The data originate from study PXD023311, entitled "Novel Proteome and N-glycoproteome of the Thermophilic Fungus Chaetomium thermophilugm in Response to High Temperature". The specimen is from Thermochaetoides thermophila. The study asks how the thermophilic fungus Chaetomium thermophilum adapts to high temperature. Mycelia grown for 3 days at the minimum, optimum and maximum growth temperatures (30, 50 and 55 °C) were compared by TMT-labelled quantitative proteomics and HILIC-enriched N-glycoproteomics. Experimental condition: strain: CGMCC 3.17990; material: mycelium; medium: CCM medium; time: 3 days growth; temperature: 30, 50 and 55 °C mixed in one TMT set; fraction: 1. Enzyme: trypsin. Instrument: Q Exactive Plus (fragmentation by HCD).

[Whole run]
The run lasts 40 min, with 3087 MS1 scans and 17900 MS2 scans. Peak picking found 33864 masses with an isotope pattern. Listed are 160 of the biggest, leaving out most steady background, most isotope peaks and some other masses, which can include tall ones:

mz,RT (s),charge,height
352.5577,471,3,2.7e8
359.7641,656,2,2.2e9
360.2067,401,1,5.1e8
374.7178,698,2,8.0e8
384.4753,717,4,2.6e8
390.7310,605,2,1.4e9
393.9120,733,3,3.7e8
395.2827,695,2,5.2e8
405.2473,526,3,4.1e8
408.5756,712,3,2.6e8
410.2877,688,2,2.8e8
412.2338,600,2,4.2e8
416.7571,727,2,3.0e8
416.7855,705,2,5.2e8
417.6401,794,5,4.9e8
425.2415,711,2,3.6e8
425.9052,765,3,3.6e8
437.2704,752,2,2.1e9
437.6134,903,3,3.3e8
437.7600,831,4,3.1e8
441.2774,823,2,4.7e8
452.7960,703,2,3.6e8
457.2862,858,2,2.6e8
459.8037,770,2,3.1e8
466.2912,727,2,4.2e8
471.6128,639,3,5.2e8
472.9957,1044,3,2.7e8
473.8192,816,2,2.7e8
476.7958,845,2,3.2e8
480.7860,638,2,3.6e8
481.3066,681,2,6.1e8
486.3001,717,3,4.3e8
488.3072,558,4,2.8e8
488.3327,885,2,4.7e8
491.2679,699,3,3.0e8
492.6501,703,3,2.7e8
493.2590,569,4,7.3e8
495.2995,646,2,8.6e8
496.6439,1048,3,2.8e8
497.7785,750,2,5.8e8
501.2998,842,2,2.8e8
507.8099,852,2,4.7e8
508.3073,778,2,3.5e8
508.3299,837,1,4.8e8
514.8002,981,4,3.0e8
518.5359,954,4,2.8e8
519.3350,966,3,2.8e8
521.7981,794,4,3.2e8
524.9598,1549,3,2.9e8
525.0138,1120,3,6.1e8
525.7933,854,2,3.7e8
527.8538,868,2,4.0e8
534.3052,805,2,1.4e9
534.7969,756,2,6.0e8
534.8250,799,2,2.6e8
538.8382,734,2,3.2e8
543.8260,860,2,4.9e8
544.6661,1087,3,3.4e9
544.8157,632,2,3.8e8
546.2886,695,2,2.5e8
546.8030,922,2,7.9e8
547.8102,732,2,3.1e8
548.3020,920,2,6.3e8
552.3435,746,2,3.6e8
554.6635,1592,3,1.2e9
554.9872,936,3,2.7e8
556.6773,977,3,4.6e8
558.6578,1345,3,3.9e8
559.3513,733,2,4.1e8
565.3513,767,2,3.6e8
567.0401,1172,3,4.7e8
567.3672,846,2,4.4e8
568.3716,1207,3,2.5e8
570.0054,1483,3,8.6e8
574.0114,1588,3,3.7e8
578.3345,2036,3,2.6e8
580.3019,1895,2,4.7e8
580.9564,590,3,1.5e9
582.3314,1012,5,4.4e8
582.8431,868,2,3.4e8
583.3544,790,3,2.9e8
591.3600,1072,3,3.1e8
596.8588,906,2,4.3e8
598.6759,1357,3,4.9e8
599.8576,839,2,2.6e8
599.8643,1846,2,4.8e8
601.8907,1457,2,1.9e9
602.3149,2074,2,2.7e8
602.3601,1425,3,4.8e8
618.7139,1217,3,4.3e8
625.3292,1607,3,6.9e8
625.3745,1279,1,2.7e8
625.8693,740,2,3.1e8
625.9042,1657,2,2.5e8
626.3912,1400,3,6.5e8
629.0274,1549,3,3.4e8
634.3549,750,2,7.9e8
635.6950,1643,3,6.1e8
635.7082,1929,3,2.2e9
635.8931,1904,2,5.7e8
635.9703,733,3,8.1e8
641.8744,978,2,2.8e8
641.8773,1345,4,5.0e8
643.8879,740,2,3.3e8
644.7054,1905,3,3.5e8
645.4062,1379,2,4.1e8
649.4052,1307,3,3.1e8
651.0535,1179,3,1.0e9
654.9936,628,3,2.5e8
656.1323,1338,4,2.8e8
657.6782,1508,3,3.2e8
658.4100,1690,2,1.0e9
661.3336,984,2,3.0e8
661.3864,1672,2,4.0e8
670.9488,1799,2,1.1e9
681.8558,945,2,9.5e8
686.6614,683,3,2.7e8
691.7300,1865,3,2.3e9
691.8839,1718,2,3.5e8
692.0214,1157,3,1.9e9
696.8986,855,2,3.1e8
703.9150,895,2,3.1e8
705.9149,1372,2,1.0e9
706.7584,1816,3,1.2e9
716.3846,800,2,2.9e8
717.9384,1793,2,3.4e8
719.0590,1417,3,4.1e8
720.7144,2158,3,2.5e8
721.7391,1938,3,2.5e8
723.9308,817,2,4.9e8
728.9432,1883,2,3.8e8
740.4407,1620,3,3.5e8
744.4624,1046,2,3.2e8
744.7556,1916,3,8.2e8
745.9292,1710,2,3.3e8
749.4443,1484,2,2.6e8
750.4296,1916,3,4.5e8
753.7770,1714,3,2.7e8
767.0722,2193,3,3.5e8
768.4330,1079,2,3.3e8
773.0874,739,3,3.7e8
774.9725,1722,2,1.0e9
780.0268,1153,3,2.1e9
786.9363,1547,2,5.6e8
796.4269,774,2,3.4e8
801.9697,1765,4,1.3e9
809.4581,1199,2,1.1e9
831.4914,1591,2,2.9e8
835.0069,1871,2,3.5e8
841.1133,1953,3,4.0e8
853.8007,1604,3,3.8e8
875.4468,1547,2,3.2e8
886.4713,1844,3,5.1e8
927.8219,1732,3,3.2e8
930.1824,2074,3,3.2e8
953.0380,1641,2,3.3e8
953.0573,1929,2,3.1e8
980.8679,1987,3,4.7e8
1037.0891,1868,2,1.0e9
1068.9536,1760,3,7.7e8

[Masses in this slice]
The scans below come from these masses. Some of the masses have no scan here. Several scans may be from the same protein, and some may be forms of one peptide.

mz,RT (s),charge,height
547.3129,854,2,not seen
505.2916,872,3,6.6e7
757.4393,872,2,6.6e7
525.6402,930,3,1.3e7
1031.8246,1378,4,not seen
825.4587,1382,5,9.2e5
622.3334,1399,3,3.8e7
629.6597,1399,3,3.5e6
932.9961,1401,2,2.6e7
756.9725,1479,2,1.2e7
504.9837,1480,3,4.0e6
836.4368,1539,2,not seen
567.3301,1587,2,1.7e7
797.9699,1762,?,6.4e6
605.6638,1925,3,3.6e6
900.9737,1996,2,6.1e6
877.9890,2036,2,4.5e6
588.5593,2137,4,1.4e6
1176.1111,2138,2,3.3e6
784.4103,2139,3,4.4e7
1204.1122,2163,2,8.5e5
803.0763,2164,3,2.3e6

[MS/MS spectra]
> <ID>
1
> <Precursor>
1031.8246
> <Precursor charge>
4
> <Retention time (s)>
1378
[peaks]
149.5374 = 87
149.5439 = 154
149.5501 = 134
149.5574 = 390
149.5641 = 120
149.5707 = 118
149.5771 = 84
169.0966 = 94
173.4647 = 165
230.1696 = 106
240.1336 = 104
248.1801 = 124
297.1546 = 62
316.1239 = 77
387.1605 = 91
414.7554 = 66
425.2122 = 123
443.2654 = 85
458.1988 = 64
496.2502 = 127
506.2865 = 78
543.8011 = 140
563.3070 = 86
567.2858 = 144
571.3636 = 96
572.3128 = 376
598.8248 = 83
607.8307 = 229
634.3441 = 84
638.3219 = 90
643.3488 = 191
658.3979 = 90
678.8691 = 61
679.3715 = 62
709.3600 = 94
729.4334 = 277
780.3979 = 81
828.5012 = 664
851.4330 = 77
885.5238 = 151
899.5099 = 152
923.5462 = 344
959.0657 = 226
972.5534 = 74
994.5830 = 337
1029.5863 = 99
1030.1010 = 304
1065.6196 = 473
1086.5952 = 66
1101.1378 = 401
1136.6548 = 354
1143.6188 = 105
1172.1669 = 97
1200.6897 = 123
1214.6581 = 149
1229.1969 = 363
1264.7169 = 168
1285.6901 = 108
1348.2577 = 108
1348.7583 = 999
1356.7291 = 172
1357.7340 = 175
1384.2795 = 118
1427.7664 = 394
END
First choice: [TMT6plex]-DLLSAVGSGGGAAAAPAAGGAAAAAAAPAEEAK[TMT6plex]EEK[TMT6plex]K[TMT6plex] via the M+1 peak
Reliability: almost certain, 99%
Could also be: nothing close
Assigned peaks: 1348.7583 y22++, 828.5012 b6, 1065.6196 y14++, 1101.1378 y15++, 1427.7664 b15, 1229.1969 y19++, 1136.6548 y16++, 923.5462 y10++, 994.5830 y12++, 1030.1010 y13++, 729.4334 b5, 959.0657 y11++, 1357.7340 b14 iso1, 1356.7291 b14, 1264.7169 y20++, 899.5099 y22+++, 885.5238 b7, 1214.6581 b12, 1200.6897 y18++, 425.2122 internal PAAGGA, 1384.2795 y23++, 1285.6901 b13, 230.1696 cleaved tag, 1143.6188 b11, 240.1336 internal AAP, 1172.1669 y17++, 571.3636 b3, 169.0966 internal AP, 658.3979 b4, 972.5534 b8, 1086.5952 b10, 297.1546 internal PAAG

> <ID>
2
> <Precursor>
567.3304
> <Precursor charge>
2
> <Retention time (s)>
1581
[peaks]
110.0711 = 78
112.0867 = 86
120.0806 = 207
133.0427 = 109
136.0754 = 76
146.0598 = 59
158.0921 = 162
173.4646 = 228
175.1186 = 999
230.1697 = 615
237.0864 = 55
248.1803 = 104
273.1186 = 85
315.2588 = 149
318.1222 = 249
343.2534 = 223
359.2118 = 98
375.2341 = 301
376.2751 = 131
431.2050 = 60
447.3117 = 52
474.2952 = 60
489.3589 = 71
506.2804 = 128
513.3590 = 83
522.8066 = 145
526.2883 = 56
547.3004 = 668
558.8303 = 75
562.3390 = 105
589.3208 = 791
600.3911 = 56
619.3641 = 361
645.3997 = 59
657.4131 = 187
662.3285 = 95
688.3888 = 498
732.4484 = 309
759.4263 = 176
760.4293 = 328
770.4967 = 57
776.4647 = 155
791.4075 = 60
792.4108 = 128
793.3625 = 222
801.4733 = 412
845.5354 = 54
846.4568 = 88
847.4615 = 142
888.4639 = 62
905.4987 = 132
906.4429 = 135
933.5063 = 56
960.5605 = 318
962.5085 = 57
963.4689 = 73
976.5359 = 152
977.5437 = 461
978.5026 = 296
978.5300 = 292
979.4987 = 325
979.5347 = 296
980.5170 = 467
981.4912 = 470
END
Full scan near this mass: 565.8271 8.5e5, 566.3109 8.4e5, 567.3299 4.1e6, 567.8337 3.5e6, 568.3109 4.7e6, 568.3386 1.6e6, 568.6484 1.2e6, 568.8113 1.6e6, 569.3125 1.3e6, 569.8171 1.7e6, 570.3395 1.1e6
First choice: [TMT6plex]-LGLMDSLR
Reliability: almost certain, 98%
Could also be: nothing close
Assigned peaks: 175.1186 y1, 230.1697 cleaved tag, 375.2341 y3, 343.2534 b1, 759.4263 b5, 158.0921 y1-NH3, 315.2588 a1, 846.4568 b6, 112.0867 R-NH3 immonium, 513.3590 b3, 791.4075 y7

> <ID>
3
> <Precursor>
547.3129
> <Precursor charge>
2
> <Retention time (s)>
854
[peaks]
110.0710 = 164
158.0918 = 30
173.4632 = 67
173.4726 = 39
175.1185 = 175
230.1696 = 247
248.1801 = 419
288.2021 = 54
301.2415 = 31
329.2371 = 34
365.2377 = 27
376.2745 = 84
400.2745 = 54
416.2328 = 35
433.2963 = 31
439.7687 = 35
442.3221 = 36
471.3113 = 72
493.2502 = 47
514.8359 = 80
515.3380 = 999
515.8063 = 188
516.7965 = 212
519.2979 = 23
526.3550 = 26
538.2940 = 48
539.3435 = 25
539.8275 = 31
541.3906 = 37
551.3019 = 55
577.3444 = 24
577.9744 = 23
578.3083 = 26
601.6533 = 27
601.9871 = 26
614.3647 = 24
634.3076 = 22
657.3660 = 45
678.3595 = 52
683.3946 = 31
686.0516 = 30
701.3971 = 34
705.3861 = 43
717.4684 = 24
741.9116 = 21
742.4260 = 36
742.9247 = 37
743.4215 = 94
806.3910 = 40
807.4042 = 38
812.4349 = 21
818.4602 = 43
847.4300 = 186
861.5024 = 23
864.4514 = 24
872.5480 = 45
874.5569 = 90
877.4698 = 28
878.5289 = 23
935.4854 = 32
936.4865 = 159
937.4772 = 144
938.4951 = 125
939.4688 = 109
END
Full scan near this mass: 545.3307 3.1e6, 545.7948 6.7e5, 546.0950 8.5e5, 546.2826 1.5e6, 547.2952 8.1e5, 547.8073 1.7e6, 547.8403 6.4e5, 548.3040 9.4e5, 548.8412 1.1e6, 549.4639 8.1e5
First choice: [TMT6plex]-YSAPGLTR
Reliability: highly likely, 85%
Could also be: none of these (less likely, 15%)
Assigned peaks: 230.1696 cleaved tag, 175.1185 y1, 551.3019 b3, 705.3861 b5, 818.4602 b6, 701.3971 y7, 683.3946 y7-H2O, 158.0918 y1-NH3, 365.2377 a1, 614.3647 y6

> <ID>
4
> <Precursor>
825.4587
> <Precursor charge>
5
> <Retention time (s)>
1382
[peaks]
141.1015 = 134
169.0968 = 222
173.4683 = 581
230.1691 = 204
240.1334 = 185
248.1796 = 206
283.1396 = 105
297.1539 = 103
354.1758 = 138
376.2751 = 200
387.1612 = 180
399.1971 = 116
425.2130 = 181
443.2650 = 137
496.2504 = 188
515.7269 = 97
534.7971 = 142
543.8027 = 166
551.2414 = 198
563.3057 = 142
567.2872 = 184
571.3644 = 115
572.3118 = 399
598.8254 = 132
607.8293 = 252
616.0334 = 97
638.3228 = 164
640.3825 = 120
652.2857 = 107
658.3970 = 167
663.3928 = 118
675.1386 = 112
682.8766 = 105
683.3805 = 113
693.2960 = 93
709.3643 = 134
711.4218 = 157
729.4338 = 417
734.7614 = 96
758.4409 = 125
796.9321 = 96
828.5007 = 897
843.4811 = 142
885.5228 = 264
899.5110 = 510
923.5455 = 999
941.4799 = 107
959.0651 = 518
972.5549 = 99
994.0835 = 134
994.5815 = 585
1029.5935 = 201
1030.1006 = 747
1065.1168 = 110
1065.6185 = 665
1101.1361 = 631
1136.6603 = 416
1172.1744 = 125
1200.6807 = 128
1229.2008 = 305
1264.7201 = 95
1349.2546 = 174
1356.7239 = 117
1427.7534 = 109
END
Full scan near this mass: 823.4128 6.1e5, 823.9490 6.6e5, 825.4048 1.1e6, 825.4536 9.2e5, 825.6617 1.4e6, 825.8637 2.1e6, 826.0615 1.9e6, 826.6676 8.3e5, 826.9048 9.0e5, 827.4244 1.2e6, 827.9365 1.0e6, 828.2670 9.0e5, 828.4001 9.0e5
First choice: [TMT6plex]-DLLSAVGSGGGAAAAPAAGGAAAAAAAPAEEAK[TMT6plex]EEK[TMT6plex]K[TMT6plex]
Reliability: almost certain, 99%
Could also be: nothing close
Assigned peaks: 923.5455 y10++, 828.5007 b6, 1030.1006 y13++, 1065.6185 y14++, 1101.1361 y15++, 994.5815 y12++, 959.0651 y11++, 899.5110 y22+++, 729.4338 b5, 1136.6603 y16++, 1229.2008 y19++, 885.5228 b7, 169.0968 internal AP, 230.1691 cleaved tag, 376.2751 y1, 240.1334 internal AAP, 425.2130 internal PAAGGA, 658.3970 b4, 711.4218 b5-H2O, 843.4811 y20+++, 354.1758 internal PAAGG, 141.1015 internal AP-CO, 1200.6807 y18++, 1172.1744 y17++, 640.3825 b4-H2O, 663.3928 y12+++, 1356.7239 b14, 571.3644 b3, 1427.7534 b15, 297.1539 internal PAAG, 972.5549 b8, 616.0334 y10+++, 1264.7201 y20++

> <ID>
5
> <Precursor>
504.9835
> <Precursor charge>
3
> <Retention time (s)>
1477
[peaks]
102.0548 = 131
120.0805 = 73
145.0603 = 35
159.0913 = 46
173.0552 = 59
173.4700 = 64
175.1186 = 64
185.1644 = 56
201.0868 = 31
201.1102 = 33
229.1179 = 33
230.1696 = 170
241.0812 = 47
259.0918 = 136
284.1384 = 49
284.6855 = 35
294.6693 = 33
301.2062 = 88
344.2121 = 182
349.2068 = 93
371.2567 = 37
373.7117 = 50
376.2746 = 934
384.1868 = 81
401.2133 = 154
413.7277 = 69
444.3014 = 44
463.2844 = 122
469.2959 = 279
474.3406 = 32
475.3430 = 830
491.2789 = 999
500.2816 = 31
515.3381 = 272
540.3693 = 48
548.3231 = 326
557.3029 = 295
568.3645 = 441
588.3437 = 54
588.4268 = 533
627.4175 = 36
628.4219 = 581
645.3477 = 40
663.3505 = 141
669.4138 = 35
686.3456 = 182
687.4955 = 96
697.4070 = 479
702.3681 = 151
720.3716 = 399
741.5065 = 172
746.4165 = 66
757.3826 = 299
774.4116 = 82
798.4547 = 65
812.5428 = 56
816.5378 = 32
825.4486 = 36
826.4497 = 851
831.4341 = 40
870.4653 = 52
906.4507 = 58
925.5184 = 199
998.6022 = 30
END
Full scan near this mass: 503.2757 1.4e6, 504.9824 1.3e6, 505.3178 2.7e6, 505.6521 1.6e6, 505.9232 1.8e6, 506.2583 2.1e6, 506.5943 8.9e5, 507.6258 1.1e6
First choice: [TMT6plex]-APAVEEVLVK[TMT6plex]
Reliability: almost certain, 99%
Could also be: nothing close
Assigned peaks: 376.2746 y1, 826.4497 b6, 475.3430 y2, 588.4268 y3, 697.4070 b5, 568.3645 b4, 469.2959 b3, 925.5184 b7, 230.1696 cleaved tag, 259.0918 internal EE, 102.0548 E immonium, 687.4955 y4, 301.2062 b1, 798.4547 a6, 540.3693 a4, 241.0812 internal EE-H2O, 669.4138 a5, 229.1179 internal VE, 816.5378 y5

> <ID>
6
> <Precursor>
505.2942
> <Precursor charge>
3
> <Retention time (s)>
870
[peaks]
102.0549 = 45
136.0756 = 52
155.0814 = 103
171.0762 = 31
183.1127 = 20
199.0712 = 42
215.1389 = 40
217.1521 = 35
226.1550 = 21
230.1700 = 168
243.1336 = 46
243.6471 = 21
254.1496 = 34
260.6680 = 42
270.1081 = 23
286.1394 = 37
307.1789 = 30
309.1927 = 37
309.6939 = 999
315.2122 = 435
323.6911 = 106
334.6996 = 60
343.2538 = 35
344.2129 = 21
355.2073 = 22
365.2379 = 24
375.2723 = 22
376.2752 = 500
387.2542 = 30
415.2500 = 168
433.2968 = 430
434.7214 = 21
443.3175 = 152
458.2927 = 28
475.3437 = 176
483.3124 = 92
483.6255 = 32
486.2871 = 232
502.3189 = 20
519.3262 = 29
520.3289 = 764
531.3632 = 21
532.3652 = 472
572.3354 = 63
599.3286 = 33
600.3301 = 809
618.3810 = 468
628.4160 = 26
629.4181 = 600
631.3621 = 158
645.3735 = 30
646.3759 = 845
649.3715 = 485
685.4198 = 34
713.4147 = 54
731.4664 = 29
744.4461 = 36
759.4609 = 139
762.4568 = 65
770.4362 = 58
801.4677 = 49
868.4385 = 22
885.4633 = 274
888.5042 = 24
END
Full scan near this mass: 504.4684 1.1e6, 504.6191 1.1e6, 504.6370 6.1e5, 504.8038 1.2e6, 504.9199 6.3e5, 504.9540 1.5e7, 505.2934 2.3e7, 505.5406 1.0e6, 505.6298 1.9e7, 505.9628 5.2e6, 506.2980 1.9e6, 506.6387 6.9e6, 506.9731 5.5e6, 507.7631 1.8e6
First choice: [TMT6plex]-GGAANIGDPGVK[TMT6plex]
Reliability: almost certain, 99%
Could also be: nothing close
Assigned peaks: 600.3301 b5, 629.4181 y4, 376.2752 y1, 532.3652 y3, 315.2122 y4++, 885.4633 b8, 486.2871 b4, 475.3437 y2, 230.1700 cleaved tag, 415.2500 b3, 572.3354 a5, 770.4362 b7, 713.4147 b6, 801.4677 y6, 286.1394 internal IGD, 744.4461 y5, 254.1496 internal PGV, 685.4198 a6, 387.2542 a3, 458.2927 a4, 270.1081 internal GDP, 868.4385 b8-NH3, 344.2129 b2

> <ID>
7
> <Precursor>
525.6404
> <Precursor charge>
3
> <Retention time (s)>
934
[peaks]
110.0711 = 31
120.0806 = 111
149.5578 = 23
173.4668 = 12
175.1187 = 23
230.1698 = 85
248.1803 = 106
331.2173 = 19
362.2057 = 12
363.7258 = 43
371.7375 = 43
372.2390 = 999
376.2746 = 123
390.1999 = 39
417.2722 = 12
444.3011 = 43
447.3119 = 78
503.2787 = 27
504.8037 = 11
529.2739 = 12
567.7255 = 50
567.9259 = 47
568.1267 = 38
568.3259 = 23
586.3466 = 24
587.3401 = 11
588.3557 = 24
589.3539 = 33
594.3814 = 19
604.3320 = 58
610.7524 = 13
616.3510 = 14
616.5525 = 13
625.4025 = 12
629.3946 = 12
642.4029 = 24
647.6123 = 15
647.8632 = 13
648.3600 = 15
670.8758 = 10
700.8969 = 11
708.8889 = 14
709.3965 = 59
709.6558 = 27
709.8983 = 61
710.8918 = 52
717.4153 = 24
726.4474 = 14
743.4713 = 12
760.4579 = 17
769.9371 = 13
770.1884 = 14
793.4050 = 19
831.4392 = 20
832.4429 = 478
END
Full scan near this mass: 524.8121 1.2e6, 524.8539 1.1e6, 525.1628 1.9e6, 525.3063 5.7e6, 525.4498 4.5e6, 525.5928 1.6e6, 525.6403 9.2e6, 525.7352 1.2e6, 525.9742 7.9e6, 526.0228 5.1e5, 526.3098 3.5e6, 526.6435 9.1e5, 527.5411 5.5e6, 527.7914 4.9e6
First choice: [TMT6plex]-C[Carbamidomethyl]LTIDPNK[TMT6plex]R
Reliability: more likely than not, 80%
Could also be: none of these (less likely, 20%)
Assigned peaks: 372.2390 y4++, 832.4429 b5, 230.1698 cleaved tag, 604.3320 b3, 363.7258 y4-NH3++, 390.1999 b1, 503.2787 b2, 717.4153 b4, 175.1187 y1, 726.4474 y4-NH3, 743.4713 y4, 629.3946 y3-NH3, 362.2057 a1, 700.8969 b8++

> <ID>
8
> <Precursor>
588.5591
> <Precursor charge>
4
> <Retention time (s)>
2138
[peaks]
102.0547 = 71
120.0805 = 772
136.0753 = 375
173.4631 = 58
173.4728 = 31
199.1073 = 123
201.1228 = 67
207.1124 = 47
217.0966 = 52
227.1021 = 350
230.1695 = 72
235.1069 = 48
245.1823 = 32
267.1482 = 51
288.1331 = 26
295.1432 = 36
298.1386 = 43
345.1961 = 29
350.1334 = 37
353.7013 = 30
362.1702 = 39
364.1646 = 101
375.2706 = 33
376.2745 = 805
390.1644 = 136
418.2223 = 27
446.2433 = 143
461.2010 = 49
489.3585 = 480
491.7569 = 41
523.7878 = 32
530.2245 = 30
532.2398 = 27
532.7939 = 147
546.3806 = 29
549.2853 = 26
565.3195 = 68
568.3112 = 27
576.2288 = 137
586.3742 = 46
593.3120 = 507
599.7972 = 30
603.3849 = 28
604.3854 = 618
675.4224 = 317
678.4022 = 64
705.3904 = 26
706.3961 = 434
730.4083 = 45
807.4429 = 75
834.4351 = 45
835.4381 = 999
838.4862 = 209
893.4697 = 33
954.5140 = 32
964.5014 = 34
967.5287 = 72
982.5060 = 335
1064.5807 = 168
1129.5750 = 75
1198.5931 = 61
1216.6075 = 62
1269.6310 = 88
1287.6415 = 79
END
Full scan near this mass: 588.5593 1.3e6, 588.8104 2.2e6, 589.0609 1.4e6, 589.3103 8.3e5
First choice: [TMT6plex]-DTFLEFFSAPEYADLK[TMT6plex]
Reliability: almost certain, 99%
Could also be: nothing close
Assigned peaks: 835.4381 b5, 376.2745 y1, 120.0805 F immonium, 604.3854 y3, 593.3120 b3, 489.3585 y2, 706.3961 b4, 136.0753 Y immonium, 227.1021 internal PE, 982.5060 b6, 675.4224 y4, 838.4862 y5, 1064.5807 y7, 532.7939 y7++, 446.2433 b2, 576.2288 internal PEYAD, 390.1644 internal PEY, 199.1073 internal PE-CO, 1269.6310 b9-H2O, 1287.6415 b9, 807.4429 a5, 1129.5750 b7, 967.5287 y6, 230.1695 cleaved tag, 102.0547 E immonium, 565.3195 a3, 678.4022 a4, 1216.6075 b8, 1198.5931 b8-H2O, 217.0966 internal FS-H2O, 267.1482 internal FF-CO, 461.2010 internal APEY, 235.1069 internal FS, 207.1124 internal FS-CO, 586.3742 y3-H2O, 298.1386 internal APE, 350.1334 internal YAD, 295.1432 internal FF, 964.5014 b6-H2O, 954.5140 a6, 245.1823 y2++, 523.7878 y7-H2O++, 345.1961 b1, 568.3112 y8++

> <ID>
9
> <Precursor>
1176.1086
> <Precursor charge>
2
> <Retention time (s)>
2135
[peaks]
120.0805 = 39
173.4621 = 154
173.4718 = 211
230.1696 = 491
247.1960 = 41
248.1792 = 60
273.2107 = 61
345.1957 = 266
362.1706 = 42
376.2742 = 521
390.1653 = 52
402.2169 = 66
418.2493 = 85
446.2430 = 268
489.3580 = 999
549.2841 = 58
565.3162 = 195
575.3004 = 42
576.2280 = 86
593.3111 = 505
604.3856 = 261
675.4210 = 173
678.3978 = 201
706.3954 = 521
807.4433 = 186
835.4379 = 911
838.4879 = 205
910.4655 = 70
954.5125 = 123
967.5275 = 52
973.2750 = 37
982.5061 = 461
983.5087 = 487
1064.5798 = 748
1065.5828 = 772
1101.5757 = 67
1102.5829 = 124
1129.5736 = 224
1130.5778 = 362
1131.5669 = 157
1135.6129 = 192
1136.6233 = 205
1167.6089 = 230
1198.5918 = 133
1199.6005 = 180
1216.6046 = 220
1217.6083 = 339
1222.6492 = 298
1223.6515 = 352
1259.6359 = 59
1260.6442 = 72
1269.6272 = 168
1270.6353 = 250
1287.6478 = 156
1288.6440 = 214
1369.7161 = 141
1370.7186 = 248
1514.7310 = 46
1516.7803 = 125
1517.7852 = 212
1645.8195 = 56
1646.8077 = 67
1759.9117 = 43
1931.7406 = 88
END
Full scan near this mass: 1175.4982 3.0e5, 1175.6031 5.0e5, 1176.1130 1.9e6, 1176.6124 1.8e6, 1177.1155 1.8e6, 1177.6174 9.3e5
Same neutral mass as scan 8, in a different charge state and at about the same time. Shared peaks include that scan's b9, y1, y2, y3, y4, y5, y6 and y7.
First choice: [TMT6plex]-DTFLEFFSAPEYADLK[TMT6plex]
Reliability: almost certain, 99%
Could also be: nothing close
Assigned peaks: 489.3580 y2, 835.4379 b5, 1065.5828 y7 iso1, 1064.5798 y7, 706.3954 b4, 376.2742 y1, 593.3111 b3, 230.1696 cleaved tag, 983.5087 b6 iso1, 982.5061 b6, 1223.6515 y9 iso1, 1222.6492 y9, 446.2430 b2, 345.1957 b1, 604.3856 y3, 1270.6353 b9-H2O iso1, 1129.5736 b7, 1216.6046 b8, 1288.6440 b9 iso1, 1517.7852 y11 iso1, 1136.6233 y8 iso1, 838.4879 y5, 678.3978 a4, 565.3162 a3, 1135.6129 y8, 807.4433 a5, 1199.6005 b8-H2O iso1, 675.4210 y4, 1269.6272 b9-H2O, 1287.6478 b9, 1369.7161 y10, 1198.5918 b8-H2O, 1516.7803 y11, 954.5125 a6, 576.2280 internal PEYAD, 418.2493 a2, 1101.5757 a7, 1645.8195 y12, 390.1653 internal PEY, 967.5275 y6, 575.3004 b3-H2O, 120.0805 F immonium

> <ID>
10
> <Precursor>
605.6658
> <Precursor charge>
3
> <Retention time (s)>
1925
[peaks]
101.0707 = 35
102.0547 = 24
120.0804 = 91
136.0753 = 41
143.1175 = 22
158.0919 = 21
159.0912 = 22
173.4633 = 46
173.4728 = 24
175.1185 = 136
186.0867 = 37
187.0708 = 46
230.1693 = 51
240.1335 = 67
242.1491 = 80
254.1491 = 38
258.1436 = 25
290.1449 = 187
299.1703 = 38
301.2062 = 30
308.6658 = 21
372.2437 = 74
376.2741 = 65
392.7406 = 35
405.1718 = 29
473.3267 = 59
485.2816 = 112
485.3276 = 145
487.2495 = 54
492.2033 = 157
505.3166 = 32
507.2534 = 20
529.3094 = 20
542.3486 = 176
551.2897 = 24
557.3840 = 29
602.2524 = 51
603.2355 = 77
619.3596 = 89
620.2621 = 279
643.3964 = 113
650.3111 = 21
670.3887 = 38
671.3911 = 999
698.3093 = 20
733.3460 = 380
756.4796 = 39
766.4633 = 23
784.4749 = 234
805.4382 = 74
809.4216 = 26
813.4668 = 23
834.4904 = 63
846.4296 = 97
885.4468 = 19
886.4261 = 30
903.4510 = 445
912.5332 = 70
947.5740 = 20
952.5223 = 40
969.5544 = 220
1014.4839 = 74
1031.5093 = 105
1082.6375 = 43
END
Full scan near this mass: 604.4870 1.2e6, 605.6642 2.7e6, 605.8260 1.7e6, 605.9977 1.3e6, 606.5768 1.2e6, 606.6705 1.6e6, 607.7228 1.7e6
First choice: [TMT6plex]-AALGELQGLLQSDDR
Reliability: almost certain, 99%
Could also be: nothing close
Assigned peaks: 671.3911 b5, 903.4510 y8, 733.3460 y6, 620.2621 y5, 784.4749 b6, 969.5544 b8, 290.1449 y2, 542.3486 b4, 492.2033 y4, 485.3276 b3, 175.1185 y1, 643.3964 a5, 1031.5093 y9, 846.4296 y7, 242.1491 internal LQ, 603.2355 y5-NH3, 372.2437 b2, 1014.4839 y9-NH3, 912.5332 b7, 602.2524 y5-H2O, 230.1693 cleaved tag, 187.0708 internal GE, 1082.6375 b9, 952.5223 b8-NH3, 756.4796 a6, 299.1703 internal LQG, 186.0867 internal QG, 101.0707 Q immonium, 301.2062 b1, 886.4261 y8-NH3, 405.1718 y3, 102.0547 E immonium, 766.4633 b6-H2O, 158.0919 y1-NH3, 507.2534 y9-H2O++, 885.4468 y8-H2O

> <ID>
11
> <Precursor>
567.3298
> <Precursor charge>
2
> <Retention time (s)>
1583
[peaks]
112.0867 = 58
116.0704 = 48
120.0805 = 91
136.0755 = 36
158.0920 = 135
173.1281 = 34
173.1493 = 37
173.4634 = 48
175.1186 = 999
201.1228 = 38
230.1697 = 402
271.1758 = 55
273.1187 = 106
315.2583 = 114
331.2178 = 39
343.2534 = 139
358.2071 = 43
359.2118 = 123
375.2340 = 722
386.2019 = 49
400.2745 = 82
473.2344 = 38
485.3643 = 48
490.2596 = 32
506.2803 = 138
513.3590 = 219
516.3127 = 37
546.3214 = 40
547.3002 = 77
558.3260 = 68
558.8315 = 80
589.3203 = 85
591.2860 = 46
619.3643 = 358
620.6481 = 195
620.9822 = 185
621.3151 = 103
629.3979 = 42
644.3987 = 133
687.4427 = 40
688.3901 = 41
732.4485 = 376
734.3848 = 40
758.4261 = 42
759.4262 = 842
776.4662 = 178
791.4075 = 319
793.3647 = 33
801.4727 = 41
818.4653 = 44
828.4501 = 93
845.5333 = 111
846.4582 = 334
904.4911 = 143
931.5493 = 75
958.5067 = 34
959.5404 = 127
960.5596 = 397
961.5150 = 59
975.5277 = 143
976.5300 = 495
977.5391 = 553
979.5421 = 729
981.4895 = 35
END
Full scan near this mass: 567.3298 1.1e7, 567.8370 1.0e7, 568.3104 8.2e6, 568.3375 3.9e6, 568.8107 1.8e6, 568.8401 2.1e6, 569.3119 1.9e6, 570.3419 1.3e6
The same precursor as scan 2 and at about the same time. The peaks in common include scan 2's b1, b3, b5, b6, y1, y3 and y7.
First choice: [TMT6plex]-LGLMDSLR
Reliability: almost certain, 99%
Could also be: nothing close
Assigned peaks: 175.1186 y1, 759.4262 b5, 375.2340 y3, 230.1697 cleaved tag, 846.4582 b6, 791.4075 y7, 513.3590 b3, 343.2534 b1, 158.0920 y1-NH3, 644.3987 b4, 959.5404 b7, 315.2583 a1, 828.4501 b6-H2O, 400.2745 b2, 558.8315 precursor-H2O++ iso1, 931.5493 a7, 558.3260 precursor-H2O++, 112.0867 R-NH3 immonium, 271.1758 y2-NH3, 485.3643 a3, 818.4653 a6, 358.2071 y3-NH3, 734.3848 y6, 201.1228 internal SL, 473.2344 y4-NH3, 173.1281 internal SL-CO, 490.2596 y4

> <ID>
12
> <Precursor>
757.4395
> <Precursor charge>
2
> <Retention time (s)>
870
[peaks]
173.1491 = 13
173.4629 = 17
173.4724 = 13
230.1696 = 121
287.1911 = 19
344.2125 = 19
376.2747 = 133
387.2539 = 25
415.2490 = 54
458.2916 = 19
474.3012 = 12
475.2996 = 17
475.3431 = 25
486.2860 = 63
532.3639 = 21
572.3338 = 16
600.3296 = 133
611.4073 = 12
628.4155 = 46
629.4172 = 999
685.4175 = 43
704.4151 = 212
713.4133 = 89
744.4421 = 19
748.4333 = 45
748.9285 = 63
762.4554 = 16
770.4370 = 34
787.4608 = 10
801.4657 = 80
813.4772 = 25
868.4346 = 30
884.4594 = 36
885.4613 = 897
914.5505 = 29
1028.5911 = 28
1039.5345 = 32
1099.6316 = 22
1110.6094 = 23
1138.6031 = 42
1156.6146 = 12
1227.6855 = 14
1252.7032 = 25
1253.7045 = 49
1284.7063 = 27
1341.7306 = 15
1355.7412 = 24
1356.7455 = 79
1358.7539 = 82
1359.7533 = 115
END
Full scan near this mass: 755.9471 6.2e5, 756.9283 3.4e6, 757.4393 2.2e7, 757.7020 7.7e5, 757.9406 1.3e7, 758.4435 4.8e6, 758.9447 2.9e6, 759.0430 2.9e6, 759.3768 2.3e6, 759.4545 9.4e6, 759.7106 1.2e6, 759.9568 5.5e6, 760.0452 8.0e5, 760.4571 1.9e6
The same neutral mass as scan 6, in a different charge state and at about the same time. Shared peaks include that scan's b7, b8, y1, y2, y3, y4, y5 and y6.
First choice: [TMT6plex]-GGAANIGDPGVK[TMT6plex]
Reliability: almost certain, 99%
Could also be: nothing close
Assigned peaks: 629.4172 y4, 885.4613 b8, 376.2747 y1, 600.3296 b5, 230.1696 cleaved tag, 713.4133 b6, 801.4657 y6, 748.9285 precursor-NH3++, 486.2860 b4, 415.2490 b3, 748.4333 precursor-H2O++, 685.4175 a6, 1138.6031 b11, 770.4370 b7, 1039.5345 b10, 868.4346 b8-NH3, 914.5505 y7, 1028.5911 y8, 475.3431 y2, 387.2539 a3, 1110.6094 a11, 1099.6316 y9, 532.3639 y3, 344.2125 b2, 287.1911 b1, 744.4421 y5, 458.2916 a4, 572.3338 a5, 1227.6855 y11, 611.4073 y4-H2O

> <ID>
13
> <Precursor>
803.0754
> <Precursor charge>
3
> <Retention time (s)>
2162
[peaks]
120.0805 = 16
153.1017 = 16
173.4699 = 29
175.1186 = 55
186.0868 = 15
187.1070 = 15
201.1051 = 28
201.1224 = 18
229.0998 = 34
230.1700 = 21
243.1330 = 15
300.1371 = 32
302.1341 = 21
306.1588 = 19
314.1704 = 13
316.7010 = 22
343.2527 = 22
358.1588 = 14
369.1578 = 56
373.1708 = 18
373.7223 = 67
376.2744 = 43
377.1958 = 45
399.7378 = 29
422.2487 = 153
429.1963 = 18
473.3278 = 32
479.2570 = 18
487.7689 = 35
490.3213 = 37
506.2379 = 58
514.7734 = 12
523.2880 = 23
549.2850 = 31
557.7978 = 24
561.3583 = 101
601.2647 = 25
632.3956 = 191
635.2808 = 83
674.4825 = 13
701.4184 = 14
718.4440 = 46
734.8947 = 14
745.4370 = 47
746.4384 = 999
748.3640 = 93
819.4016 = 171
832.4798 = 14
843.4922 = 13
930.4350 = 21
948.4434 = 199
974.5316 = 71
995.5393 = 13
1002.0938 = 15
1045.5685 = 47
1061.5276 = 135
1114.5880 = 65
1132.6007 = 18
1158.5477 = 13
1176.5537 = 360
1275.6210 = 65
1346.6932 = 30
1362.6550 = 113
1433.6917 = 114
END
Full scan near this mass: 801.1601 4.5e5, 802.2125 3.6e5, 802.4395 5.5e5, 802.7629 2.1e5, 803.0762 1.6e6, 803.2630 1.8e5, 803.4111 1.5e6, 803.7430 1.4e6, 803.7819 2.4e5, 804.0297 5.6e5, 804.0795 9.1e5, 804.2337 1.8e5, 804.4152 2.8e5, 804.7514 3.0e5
First choice: [TMT6plex]-IFAANPMASVDIEAIEEAMR
Reliability: almost certain, 99%
Could also be: nothing close
Assigned peaks: 746.4384 b5, 1176.5537 y10, 948.4434 y8, 632.3956 b4, 819.4016 y7, 1061.5276 y9, 1433.6917 y13, 1362.6550 y12, 561.3583 b3, 748.3640 y6, 635.2808 y5, 974.5316 b7, 1114.5880 b9-H2O, 1275.6210 y11, 506.2379 y4, 175.1186 y1, 1045.5685 b8, 718.4440 a5, 377.1958 y3, 490.3213 b2, 229.0998 internal PM, 300.1371 internal PMA, 1346.6932 b11, 201.1051 internal PM-CO, 601.2647 internal PMASVD, 343.2527 b1, 302.1341 internal SVD, 930.4350 y8-H2O, 230.1700 cleaved tag, 306.1588 y2, 373.1708 internal ASVD, 429.1963 internal DIEA, 1132.6007 b9, 120.0805 F immonium, 187.1070 internal SV, 186.0868 internal AN, 243.1330 internal IE, 358.1588 internal DIE, 1158.5477 y10-H2O, 843.4922 b6, 314.1704 internal IEA

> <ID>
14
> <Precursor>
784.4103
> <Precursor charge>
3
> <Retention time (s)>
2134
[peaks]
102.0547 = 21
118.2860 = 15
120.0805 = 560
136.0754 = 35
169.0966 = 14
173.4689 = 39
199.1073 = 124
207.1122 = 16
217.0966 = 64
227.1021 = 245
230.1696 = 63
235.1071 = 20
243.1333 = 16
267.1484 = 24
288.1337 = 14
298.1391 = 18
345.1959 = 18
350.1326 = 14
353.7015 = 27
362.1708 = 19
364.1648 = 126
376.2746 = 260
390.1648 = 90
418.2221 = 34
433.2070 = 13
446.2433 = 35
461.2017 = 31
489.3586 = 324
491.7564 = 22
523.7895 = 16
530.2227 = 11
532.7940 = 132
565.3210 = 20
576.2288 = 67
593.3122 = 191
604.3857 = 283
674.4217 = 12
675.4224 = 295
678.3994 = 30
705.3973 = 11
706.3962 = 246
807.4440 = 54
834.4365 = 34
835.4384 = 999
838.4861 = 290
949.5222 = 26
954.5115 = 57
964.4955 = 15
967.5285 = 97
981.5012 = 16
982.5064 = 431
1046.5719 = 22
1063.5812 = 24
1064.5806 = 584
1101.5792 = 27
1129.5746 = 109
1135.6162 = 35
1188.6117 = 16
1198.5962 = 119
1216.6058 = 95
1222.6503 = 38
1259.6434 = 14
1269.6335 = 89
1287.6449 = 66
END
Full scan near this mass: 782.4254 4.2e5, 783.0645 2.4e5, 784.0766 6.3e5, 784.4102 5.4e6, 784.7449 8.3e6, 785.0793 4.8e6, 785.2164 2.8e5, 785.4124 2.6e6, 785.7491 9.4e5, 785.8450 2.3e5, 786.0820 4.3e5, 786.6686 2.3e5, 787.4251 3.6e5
The same neutral mass as scan 8, at another charge and at about the same time. Recurring here: scan 8's y1, y2, y3, y4, y5, y6, y7 and y7++.
First choice: [TMT6plex]-DTFLEFFSAPEYADLK[TMT6plex]
Reliability: almost certain, 99%
Could also be: nothing close
Assigned peaks: 835.4384 b5, 1064.5806 y7, 120.0805 F immonium, 982.5064 b6, 489.3586 y2, 675.4224 y4, 838.4861 y5, 604.3857 y3, 376.2746 y1, 706.3962 b4, 227.1021 internal PE, 593.3122 b3, 532.7940 y7++, 199.1073 internal PE-CO, 1198.5962 b8-H2O, 1129.5746 b7, 967.5285 y6, 1216.6058 b8, 390.1648 internal PEY, 1269.6335 b9-H2O, 576.2288 internal PEYAD, 1287.6449 b9, 217.0966 internal FS-H2O, 230.1696 cleaved tag, 954.5115 a6, 807.4440 a5, 1222.6503 y9, 136.0754 Y immonium, 1135.6162 y8, 446.2433 b2, 461.2017 internal APEY, 678.3994 a4, 1101.5792 a7, 949.5222 y6-H2O, 1046.5719 y7-H2O, 102.0547 E immonium, 565.3210 a3, 235.1071 internal FS, 345.1959 b1, 298.1391 internal APE, 243.1333 internal LE, 523.7895 y7-H2O++, 1188.6117 a8, 207.1122 internal FS-CO, 964.4955 b6-H2O, 1259.6434 a9, 169.0966 internal AP, 350.1326 internal YAD

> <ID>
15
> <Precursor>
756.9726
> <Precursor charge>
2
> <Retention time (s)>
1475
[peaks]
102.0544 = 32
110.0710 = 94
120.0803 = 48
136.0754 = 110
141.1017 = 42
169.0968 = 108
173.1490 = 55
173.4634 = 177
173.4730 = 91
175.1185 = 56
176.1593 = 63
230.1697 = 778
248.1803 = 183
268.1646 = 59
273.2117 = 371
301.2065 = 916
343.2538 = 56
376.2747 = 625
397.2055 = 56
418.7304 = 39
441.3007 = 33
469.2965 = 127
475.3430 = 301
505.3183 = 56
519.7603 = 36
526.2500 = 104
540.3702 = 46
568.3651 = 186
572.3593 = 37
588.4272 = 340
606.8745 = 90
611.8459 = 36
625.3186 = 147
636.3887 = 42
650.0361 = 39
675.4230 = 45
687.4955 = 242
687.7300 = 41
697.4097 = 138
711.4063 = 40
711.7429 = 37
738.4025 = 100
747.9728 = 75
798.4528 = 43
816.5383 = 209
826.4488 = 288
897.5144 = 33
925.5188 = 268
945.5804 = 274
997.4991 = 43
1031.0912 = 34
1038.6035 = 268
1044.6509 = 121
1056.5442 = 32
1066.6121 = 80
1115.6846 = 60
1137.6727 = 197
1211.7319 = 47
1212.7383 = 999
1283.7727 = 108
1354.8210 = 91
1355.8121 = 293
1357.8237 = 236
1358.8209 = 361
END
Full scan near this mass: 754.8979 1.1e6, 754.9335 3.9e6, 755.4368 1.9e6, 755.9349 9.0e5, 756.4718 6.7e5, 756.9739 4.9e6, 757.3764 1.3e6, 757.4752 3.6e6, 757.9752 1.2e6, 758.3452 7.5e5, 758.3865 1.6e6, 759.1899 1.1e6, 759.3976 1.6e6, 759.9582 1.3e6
The same neutral mass as scan 5, at another charge and at about the same time. Recurring here: scan 5's b5, b6, b7, y1, y2, y3, y4 and y5.
First choice: [TMT6plex]-APAVEEVLVK[TMT6plex]
Reliability: almost certain, 99%
Could also be: nothing close
Assigned peaks: 1212.7383 y9, 301.2065 b1, 230.1697 cleaved tag, 376.2747 y1, 273.2117 a1, 588.4272 y3, 475.3430 y2, 826.4488 b6, 945.5804 y6, 925.5188 b7, 1038.6035 b8, 687.4955 y4, 816.5383 y5, 1137.6727 b9, 568.3651 b4, 625.3186 internal PAVEEV, 697.4097 b5, 469.2965 b3, 1044.6509 y7, 169.0968 internal PA, 526.2500 internal PAVEE, 606.8745 y9++, 747.9728 precursor-H2O++, 1115.6846 y8, 268.1646 internal PAV, 397.2055 internal PAVE, 540.3702 a4, 798.4528 a6, 141.1017 internal PA-CO, 441.3007 a3, 102.0544 E immonium

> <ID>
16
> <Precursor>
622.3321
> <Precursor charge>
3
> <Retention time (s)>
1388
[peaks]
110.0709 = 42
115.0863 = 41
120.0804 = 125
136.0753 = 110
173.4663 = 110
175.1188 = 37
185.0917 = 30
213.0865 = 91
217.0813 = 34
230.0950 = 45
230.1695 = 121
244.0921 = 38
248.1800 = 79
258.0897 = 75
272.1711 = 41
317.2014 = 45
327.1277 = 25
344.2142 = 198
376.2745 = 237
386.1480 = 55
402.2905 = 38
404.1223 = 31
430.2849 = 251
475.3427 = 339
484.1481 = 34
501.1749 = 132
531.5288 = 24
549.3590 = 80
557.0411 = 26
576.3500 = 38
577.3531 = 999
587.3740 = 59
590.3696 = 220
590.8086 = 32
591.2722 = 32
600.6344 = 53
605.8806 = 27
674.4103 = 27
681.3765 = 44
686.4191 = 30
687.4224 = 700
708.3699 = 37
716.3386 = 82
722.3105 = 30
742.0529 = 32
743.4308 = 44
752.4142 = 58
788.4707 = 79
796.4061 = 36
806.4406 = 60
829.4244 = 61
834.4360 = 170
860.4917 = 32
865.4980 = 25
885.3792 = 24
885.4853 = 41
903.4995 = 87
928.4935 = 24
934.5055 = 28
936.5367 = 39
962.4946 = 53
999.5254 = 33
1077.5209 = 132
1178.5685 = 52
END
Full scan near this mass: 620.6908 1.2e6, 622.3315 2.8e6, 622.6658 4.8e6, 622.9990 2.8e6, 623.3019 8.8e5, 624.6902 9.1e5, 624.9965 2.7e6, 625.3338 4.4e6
First choice: [TMT6plex]-SIFPC[Carbamidomethyl]QDTPDVK[TMT6plex]
Reliability: almost certain, 99%
Could also be: nothing close
Assigned peaks: 577.3531 b3, 687.4224 y4, 475.3427 y2, 430.2849 b2, 376.2745 y1, 590.3696 y3, 344.2142 y4++, 834.4360 b5, 501.1749 internal PC[Carbamidomethyl]QD, 1077.5209 b7, 120.0804 F immonium, 230.1695 cleaved tag, 213.0865 internal PD, 903.4995 y6, 549.3590 a3, 788.4707 y5, 258.0897 internal PC[Carbamidomethyl], 806.4406 a5, 386.1480 internal PC[Carbamidomethyl]Q, 962.4946 b6, 1178.5685 b8, 230.0950 internal PC[Carbamidomethyl]-CO, 317.2014 b1, 885.4853 y6-H2O, 244.0921 internal QD, 402.2905 a2, 217.0813 internal DT, 404.1223 internal C[Carbamidomethyl]QD, 185.0917 internal PD-CO, 934.5055 a6, 674.4103 b4

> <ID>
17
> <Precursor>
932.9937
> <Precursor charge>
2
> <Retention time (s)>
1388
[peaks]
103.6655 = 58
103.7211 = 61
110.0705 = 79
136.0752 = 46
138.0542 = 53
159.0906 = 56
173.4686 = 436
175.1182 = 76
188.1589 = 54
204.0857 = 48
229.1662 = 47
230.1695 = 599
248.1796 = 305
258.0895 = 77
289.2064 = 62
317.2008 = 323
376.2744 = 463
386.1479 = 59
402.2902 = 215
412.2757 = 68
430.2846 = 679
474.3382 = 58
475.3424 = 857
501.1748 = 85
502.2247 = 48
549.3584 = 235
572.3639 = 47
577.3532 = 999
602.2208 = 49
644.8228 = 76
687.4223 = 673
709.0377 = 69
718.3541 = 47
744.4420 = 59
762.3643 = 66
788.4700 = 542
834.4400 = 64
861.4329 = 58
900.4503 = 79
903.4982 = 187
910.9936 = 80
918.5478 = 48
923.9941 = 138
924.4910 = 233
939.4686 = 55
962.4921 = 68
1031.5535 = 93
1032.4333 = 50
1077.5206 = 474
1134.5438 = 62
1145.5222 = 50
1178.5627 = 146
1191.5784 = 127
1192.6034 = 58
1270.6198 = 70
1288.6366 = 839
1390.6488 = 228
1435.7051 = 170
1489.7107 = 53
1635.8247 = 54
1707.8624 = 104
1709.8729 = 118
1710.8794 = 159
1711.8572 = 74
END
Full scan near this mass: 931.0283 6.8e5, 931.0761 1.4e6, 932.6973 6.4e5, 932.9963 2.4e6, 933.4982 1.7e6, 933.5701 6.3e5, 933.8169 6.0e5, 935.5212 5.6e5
The same neutral mass as scan 16, in a different charge state and at about the same time. The peaks in common include that scan's b6, b7, b8, y1, y2, y4, y5 and y6.
First choice: [TMT6plex]-SIFPC[Carbamidomethyl]QDTPDVK[TMT6plex]
Reliability: almost certain, 99%
Could also be: nothing close
Assigned peaks: 577.3532 b3, 475.3424 y2, 1288.6366 y9, 430.2846 b2, 687.4223 y4, 230.1695 cleaved tag, 788.4700 y5, 1077.5206 b7, 376.2744 y1, 317.2008 b1, 549.3584 a3, 924.4910 precursor-H2O++ iso1, 1390.6488 b10, 402.2902 a2, 903.4982 y6, 1435.7051 y10, 1178.5627 b8, 923.9941 precursor-H2O++, 1191.5784 y8, 1031.5535 y7, 501.1748 internal PC[Carbamidomethyl]QD, 258.0895 internal PC[Carbamidomethyl], 644.8228 y9++, 1270.6198 y9-H2O, 962.4921 b6, 412.2757 b2-H2O, 834.4400 b5, 289.2064 a1, 386.1479 internal PC[Carbamidomethyl]Q, 1489.7107 b11, 602.2208 internal PC[Carbamidomethyl]QDT, 718.3541 y10++, 572.3639 y3-H2O

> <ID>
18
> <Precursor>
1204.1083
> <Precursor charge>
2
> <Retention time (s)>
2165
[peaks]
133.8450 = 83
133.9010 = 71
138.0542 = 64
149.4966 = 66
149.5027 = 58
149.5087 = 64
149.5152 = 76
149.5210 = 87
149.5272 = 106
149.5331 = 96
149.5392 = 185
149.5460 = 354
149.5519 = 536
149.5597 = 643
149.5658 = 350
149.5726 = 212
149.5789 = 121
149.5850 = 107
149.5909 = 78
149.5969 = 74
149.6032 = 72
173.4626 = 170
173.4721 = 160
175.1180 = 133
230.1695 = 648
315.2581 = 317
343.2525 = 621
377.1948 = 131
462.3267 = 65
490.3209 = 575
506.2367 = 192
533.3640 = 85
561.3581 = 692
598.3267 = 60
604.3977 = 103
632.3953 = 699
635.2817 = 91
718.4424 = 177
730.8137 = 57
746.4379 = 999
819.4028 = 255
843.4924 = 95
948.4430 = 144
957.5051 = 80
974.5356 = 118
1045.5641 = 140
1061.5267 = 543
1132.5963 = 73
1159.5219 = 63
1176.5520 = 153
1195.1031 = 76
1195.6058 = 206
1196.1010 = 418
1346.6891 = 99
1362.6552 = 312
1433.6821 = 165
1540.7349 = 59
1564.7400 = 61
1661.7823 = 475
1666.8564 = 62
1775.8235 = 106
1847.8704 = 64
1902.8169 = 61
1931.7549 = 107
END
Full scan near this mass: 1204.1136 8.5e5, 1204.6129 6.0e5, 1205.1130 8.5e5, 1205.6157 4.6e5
The same neutral mass as scan 13, in a different charge state and at about the same time. The peaks in common include scan 13's y4, y5, y7, y8, y9, y10, y12 and y13.
First choice: [TMT6plex]-IFAANPMASVDIEAIEEAMR
Reliability: almost certain, 99%
Could also be: nothing close
Assigned peaks: 746.4379 b5, 632.3953 b4, 561.3581 b3, 230.1695 cleaved tag, 343.2525 b1, 490.3209 b2, 1061.5267 y9, 1661.7823 y15, 1196.1010 precursor-NH3++ iso1, 315.2581 a1, 1362.6552 y12, 819.4028 y7, 1195.6058 precursor-NH3++, 506.2367 y4, 718.4424 a5, 1433.6821 y13, 1176.5520 y10, 948.4430 y8, 1045.5641 b8, 175.1180 y1, 377.1948 y3, 974.5356 b7, 1775.8235 y16, 604.3977 a4, 1346.6891 b11, 843.4924 b6, 635.2817 y5, 533.3640 a3, 957.5051 b7-NH3, 1195.1031 precursor-H2O++, 1132.5963 b9, 462.3267 a2, 1159.5219 y10-NH3, 1564.7400 y14

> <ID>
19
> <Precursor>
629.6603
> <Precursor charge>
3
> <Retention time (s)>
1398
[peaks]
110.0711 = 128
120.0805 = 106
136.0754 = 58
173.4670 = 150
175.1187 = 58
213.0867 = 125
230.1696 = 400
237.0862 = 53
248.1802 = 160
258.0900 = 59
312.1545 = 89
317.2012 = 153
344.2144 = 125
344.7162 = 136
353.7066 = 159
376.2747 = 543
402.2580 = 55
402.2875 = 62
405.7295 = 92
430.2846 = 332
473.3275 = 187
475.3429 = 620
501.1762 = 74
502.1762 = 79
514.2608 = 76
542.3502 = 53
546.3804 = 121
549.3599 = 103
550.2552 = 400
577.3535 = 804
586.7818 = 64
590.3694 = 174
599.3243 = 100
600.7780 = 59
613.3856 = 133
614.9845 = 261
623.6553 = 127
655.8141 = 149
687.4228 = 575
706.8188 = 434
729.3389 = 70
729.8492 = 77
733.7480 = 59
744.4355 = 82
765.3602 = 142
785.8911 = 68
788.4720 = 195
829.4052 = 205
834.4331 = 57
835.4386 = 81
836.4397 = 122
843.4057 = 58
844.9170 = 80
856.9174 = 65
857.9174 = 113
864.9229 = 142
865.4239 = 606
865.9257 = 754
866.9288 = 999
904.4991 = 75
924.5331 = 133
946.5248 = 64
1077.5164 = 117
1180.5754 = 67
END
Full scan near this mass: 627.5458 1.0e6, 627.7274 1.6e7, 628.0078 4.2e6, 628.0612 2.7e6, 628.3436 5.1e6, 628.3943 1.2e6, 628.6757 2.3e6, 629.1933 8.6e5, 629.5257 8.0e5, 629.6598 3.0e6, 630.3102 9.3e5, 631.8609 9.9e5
Relative to scan 16, this peptide measures about 21.98 Da heavier. Recurring here: scan 16's b3, b5, y1, y2, y3, y4, y4++ and y5.
First choice: [TMT6plex]-SIFPC[Carbamidomethyl]QDTPDVK[TMT6plex] with a sodium ion in place of a proton (+21.982 Da) (unlocalised)
Reliability: highly likely, 90%
Could also be: nothing close
Assigned peaks: 577.3535 b3, 475.3429 y2, 687.4228 y4, 376.2747 y1, 230.1696 cleaved tag, 430.2846 b2, 788.4720 y5, 590.3694 y3, 317.2012 b1, 655.8141 y9++, 623.6553 precursor-H2O+++, 344.2144 y4++, 120.0805 F immonium, 549.3599 a3, 312.1545 internal PDV, 785.8911 y11++, 402.2875 a2, 834.4331 b5

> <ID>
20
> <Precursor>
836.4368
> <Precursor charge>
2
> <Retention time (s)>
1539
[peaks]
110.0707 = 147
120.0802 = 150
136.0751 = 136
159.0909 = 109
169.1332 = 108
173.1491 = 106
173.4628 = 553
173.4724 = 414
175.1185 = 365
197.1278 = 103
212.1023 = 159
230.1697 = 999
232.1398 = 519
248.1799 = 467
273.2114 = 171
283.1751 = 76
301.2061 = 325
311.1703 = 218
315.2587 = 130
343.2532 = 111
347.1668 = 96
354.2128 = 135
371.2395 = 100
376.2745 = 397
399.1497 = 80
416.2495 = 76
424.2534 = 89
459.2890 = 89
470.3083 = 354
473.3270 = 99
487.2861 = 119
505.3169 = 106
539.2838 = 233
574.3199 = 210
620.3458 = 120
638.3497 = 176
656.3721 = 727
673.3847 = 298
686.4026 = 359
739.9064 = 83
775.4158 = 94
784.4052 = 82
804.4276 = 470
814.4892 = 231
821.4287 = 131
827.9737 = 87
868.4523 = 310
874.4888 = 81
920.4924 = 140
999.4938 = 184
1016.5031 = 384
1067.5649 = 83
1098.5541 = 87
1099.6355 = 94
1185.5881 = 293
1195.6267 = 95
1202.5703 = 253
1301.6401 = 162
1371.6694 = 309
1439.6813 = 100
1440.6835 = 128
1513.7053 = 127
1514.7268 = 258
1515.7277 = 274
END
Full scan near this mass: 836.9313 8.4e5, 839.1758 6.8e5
First choice: [TMT6plex]-AWSVMPDGEVPVR
Reliability: almost certain, 99%
Could also be: nothing close
Assigned peaks: 230.1697 cleaved tag, 656.3721 y6, 804.4276 b5, 1016.5031 b7, 175.1185 y1, 470.3083 y4, 301.2061 b1, 868.4523 y8, 1371.6694 y12, 673.3847 b4, 1185.5881 y11, 1202.5703 b9, 574.3199 b3, 999.4938 y9, 273.2114 a1, 1301.6401 b10, 354.2128 y3-NH3, 487.2861 b2, 159.0909 W immonium, 169.1332 internal VP-CO, 197.1278 internal VP, 371.2395 y3, 459.2890 a2, 1098.5541 y10, 399.1497 internal PDGE

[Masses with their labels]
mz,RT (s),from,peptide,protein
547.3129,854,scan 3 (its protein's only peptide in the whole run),[TMT6plex]-YSAPGLTR,Lysophospholipase NTE1 (G0S5F9) (rests on one peptide)
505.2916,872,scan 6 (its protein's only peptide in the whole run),[TMT6plex]-GGAANIGDPGVK[TMT6plex],Uncharacterized protein (G0SCI7) (rests on one peptide)
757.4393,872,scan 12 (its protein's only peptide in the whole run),[TMT6plex]-GGAANIGDPGVK[TMT6plex],Uncharacterized protein (G0SCI7) (rests on one peptide)
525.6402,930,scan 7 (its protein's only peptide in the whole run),[TMT6plex]-C[Carbamidomethyl]LTIDPNK[TMT6plex]R (uncertain),"Calcium/calmodulin dependent protein kinase-like protein (G0S266), if the peptide is right (rests on one peptide)"
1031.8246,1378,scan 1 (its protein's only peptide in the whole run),[TMT6plex]-DLLSAVGSGGGAAAAPAAGGAAAAAAAPAEEAK[TMT6plex]EEK[TMT6plex]K[TMT6plex] via the M+1 peak,Large ribosomal subunit protein P1 (G0SEG9) (rests on one peptide)
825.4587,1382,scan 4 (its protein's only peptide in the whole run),[TMT6plex]-DLLSAVGSGGGAAAAPAAGGAAAAAAAPAEEAK[TMT6plex]EEK[TMT6plex]K[TMT6plex],Large ribosomal subunit protein P1 (G0SEG9) (rests on one peptide)
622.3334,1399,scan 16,[TMT6plex]-SIFPC[Carbamidomethyl]QDTPDVK[TMT6plex],Peptidase M1 leukotriene A4 hydrolase/aminopeptidase C-terminal domain-containing protein (G0SE57)
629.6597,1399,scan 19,[TMT6plex]-SIFPC[Carbamidomethyl]QDTPDVK[TMT6plex] with a sodium ion in place of a proton (+21.982 Da); the site is not settled,Peptidase M1 leukotriene A4 hydrolase/aminopeptidase C-terminal domain-containing protein (G0SE57)
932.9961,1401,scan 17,[TMT6plex]-SIFPC[Carbamidomethyl]QDTPDVK[TMT6plex],Peptidase M1 leukotriene A4 hydrolase/aminopeptidase C-terminal domain-containing protein (G0SE57)
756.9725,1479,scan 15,[TMT6plex]-APAVEEVLVK[TMT6plex],glutaminase (G0S7W0)
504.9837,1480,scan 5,[TMT6plex]-APAVEEVLVK[TMT6plex],glutaminase (G0S7W0)
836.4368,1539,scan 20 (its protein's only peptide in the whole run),[TMT6plex]-AWSVMPDGEVPVR,Uncharacterized protein (G0S8E2) (rests on one peptide)
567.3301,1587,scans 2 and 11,[TMT6plex]-LGLMDSLR,glutaminase (G0S7W0)
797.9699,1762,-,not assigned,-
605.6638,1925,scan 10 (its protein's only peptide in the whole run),[TMT6plex]-AALGELQGLLQSDDR,Putative peptide chain release factor (G0SFE4) (rests on one peptide)
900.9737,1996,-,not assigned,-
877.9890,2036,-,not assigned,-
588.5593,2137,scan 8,[TMT6plex]-DTFLEFFSAPEYADLK[TMT6plex],Peptidase M1 leukotriene A4 hydrolase/aminopeptidase C-terminal domain-containing protein (G0SE57)
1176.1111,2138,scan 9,[TMT6plex]-DTFLEFFSAPEYADLK[TMT6plex],Peptidase M1 leukotriene A4 hydrolase/aminopeptidase C-terminal domain-containing protein (G0SE57)
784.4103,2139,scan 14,[TMT6plex]-DTFLEFFSAPEYADLK[TMT6plex],Peptidase M1 leukotriene A4 hydrolase/aminopeptidase C-terminal domain-containing protein (G0SE57)
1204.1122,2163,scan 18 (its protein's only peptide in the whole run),[TMT6plex]-IFAANPMASVDIEAIEEAMR,Malic enzyme-like protein (G0SE23) (rests on one peptide)
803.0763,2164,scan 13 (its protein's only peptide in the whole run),[TMT6plex]-IFAANPMASVDIEAIEEAMR,Malic enzyme-like protein (G0SE23) (rests on one peptide)

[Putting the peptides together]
- Scans 2, 5, 11 and 15: 2 peptides of glutaminase (CTHT_0037180, G0S7W0, Chaetomium thermophilum). These scans cover residues 76-83 and 166-175 of its 216 residues.
- Scans 8, 9, 14, 16, 17 and 19: 2 peptides of Peptidase M1 leukotriene A4 hydrolase/aminopeptidase C-terminal domain-containing protein (CTHT_0062520, G0SE57, Chaetomium thermophilum). These scans cover residues 143-154 and 425-440 of its 612 residues.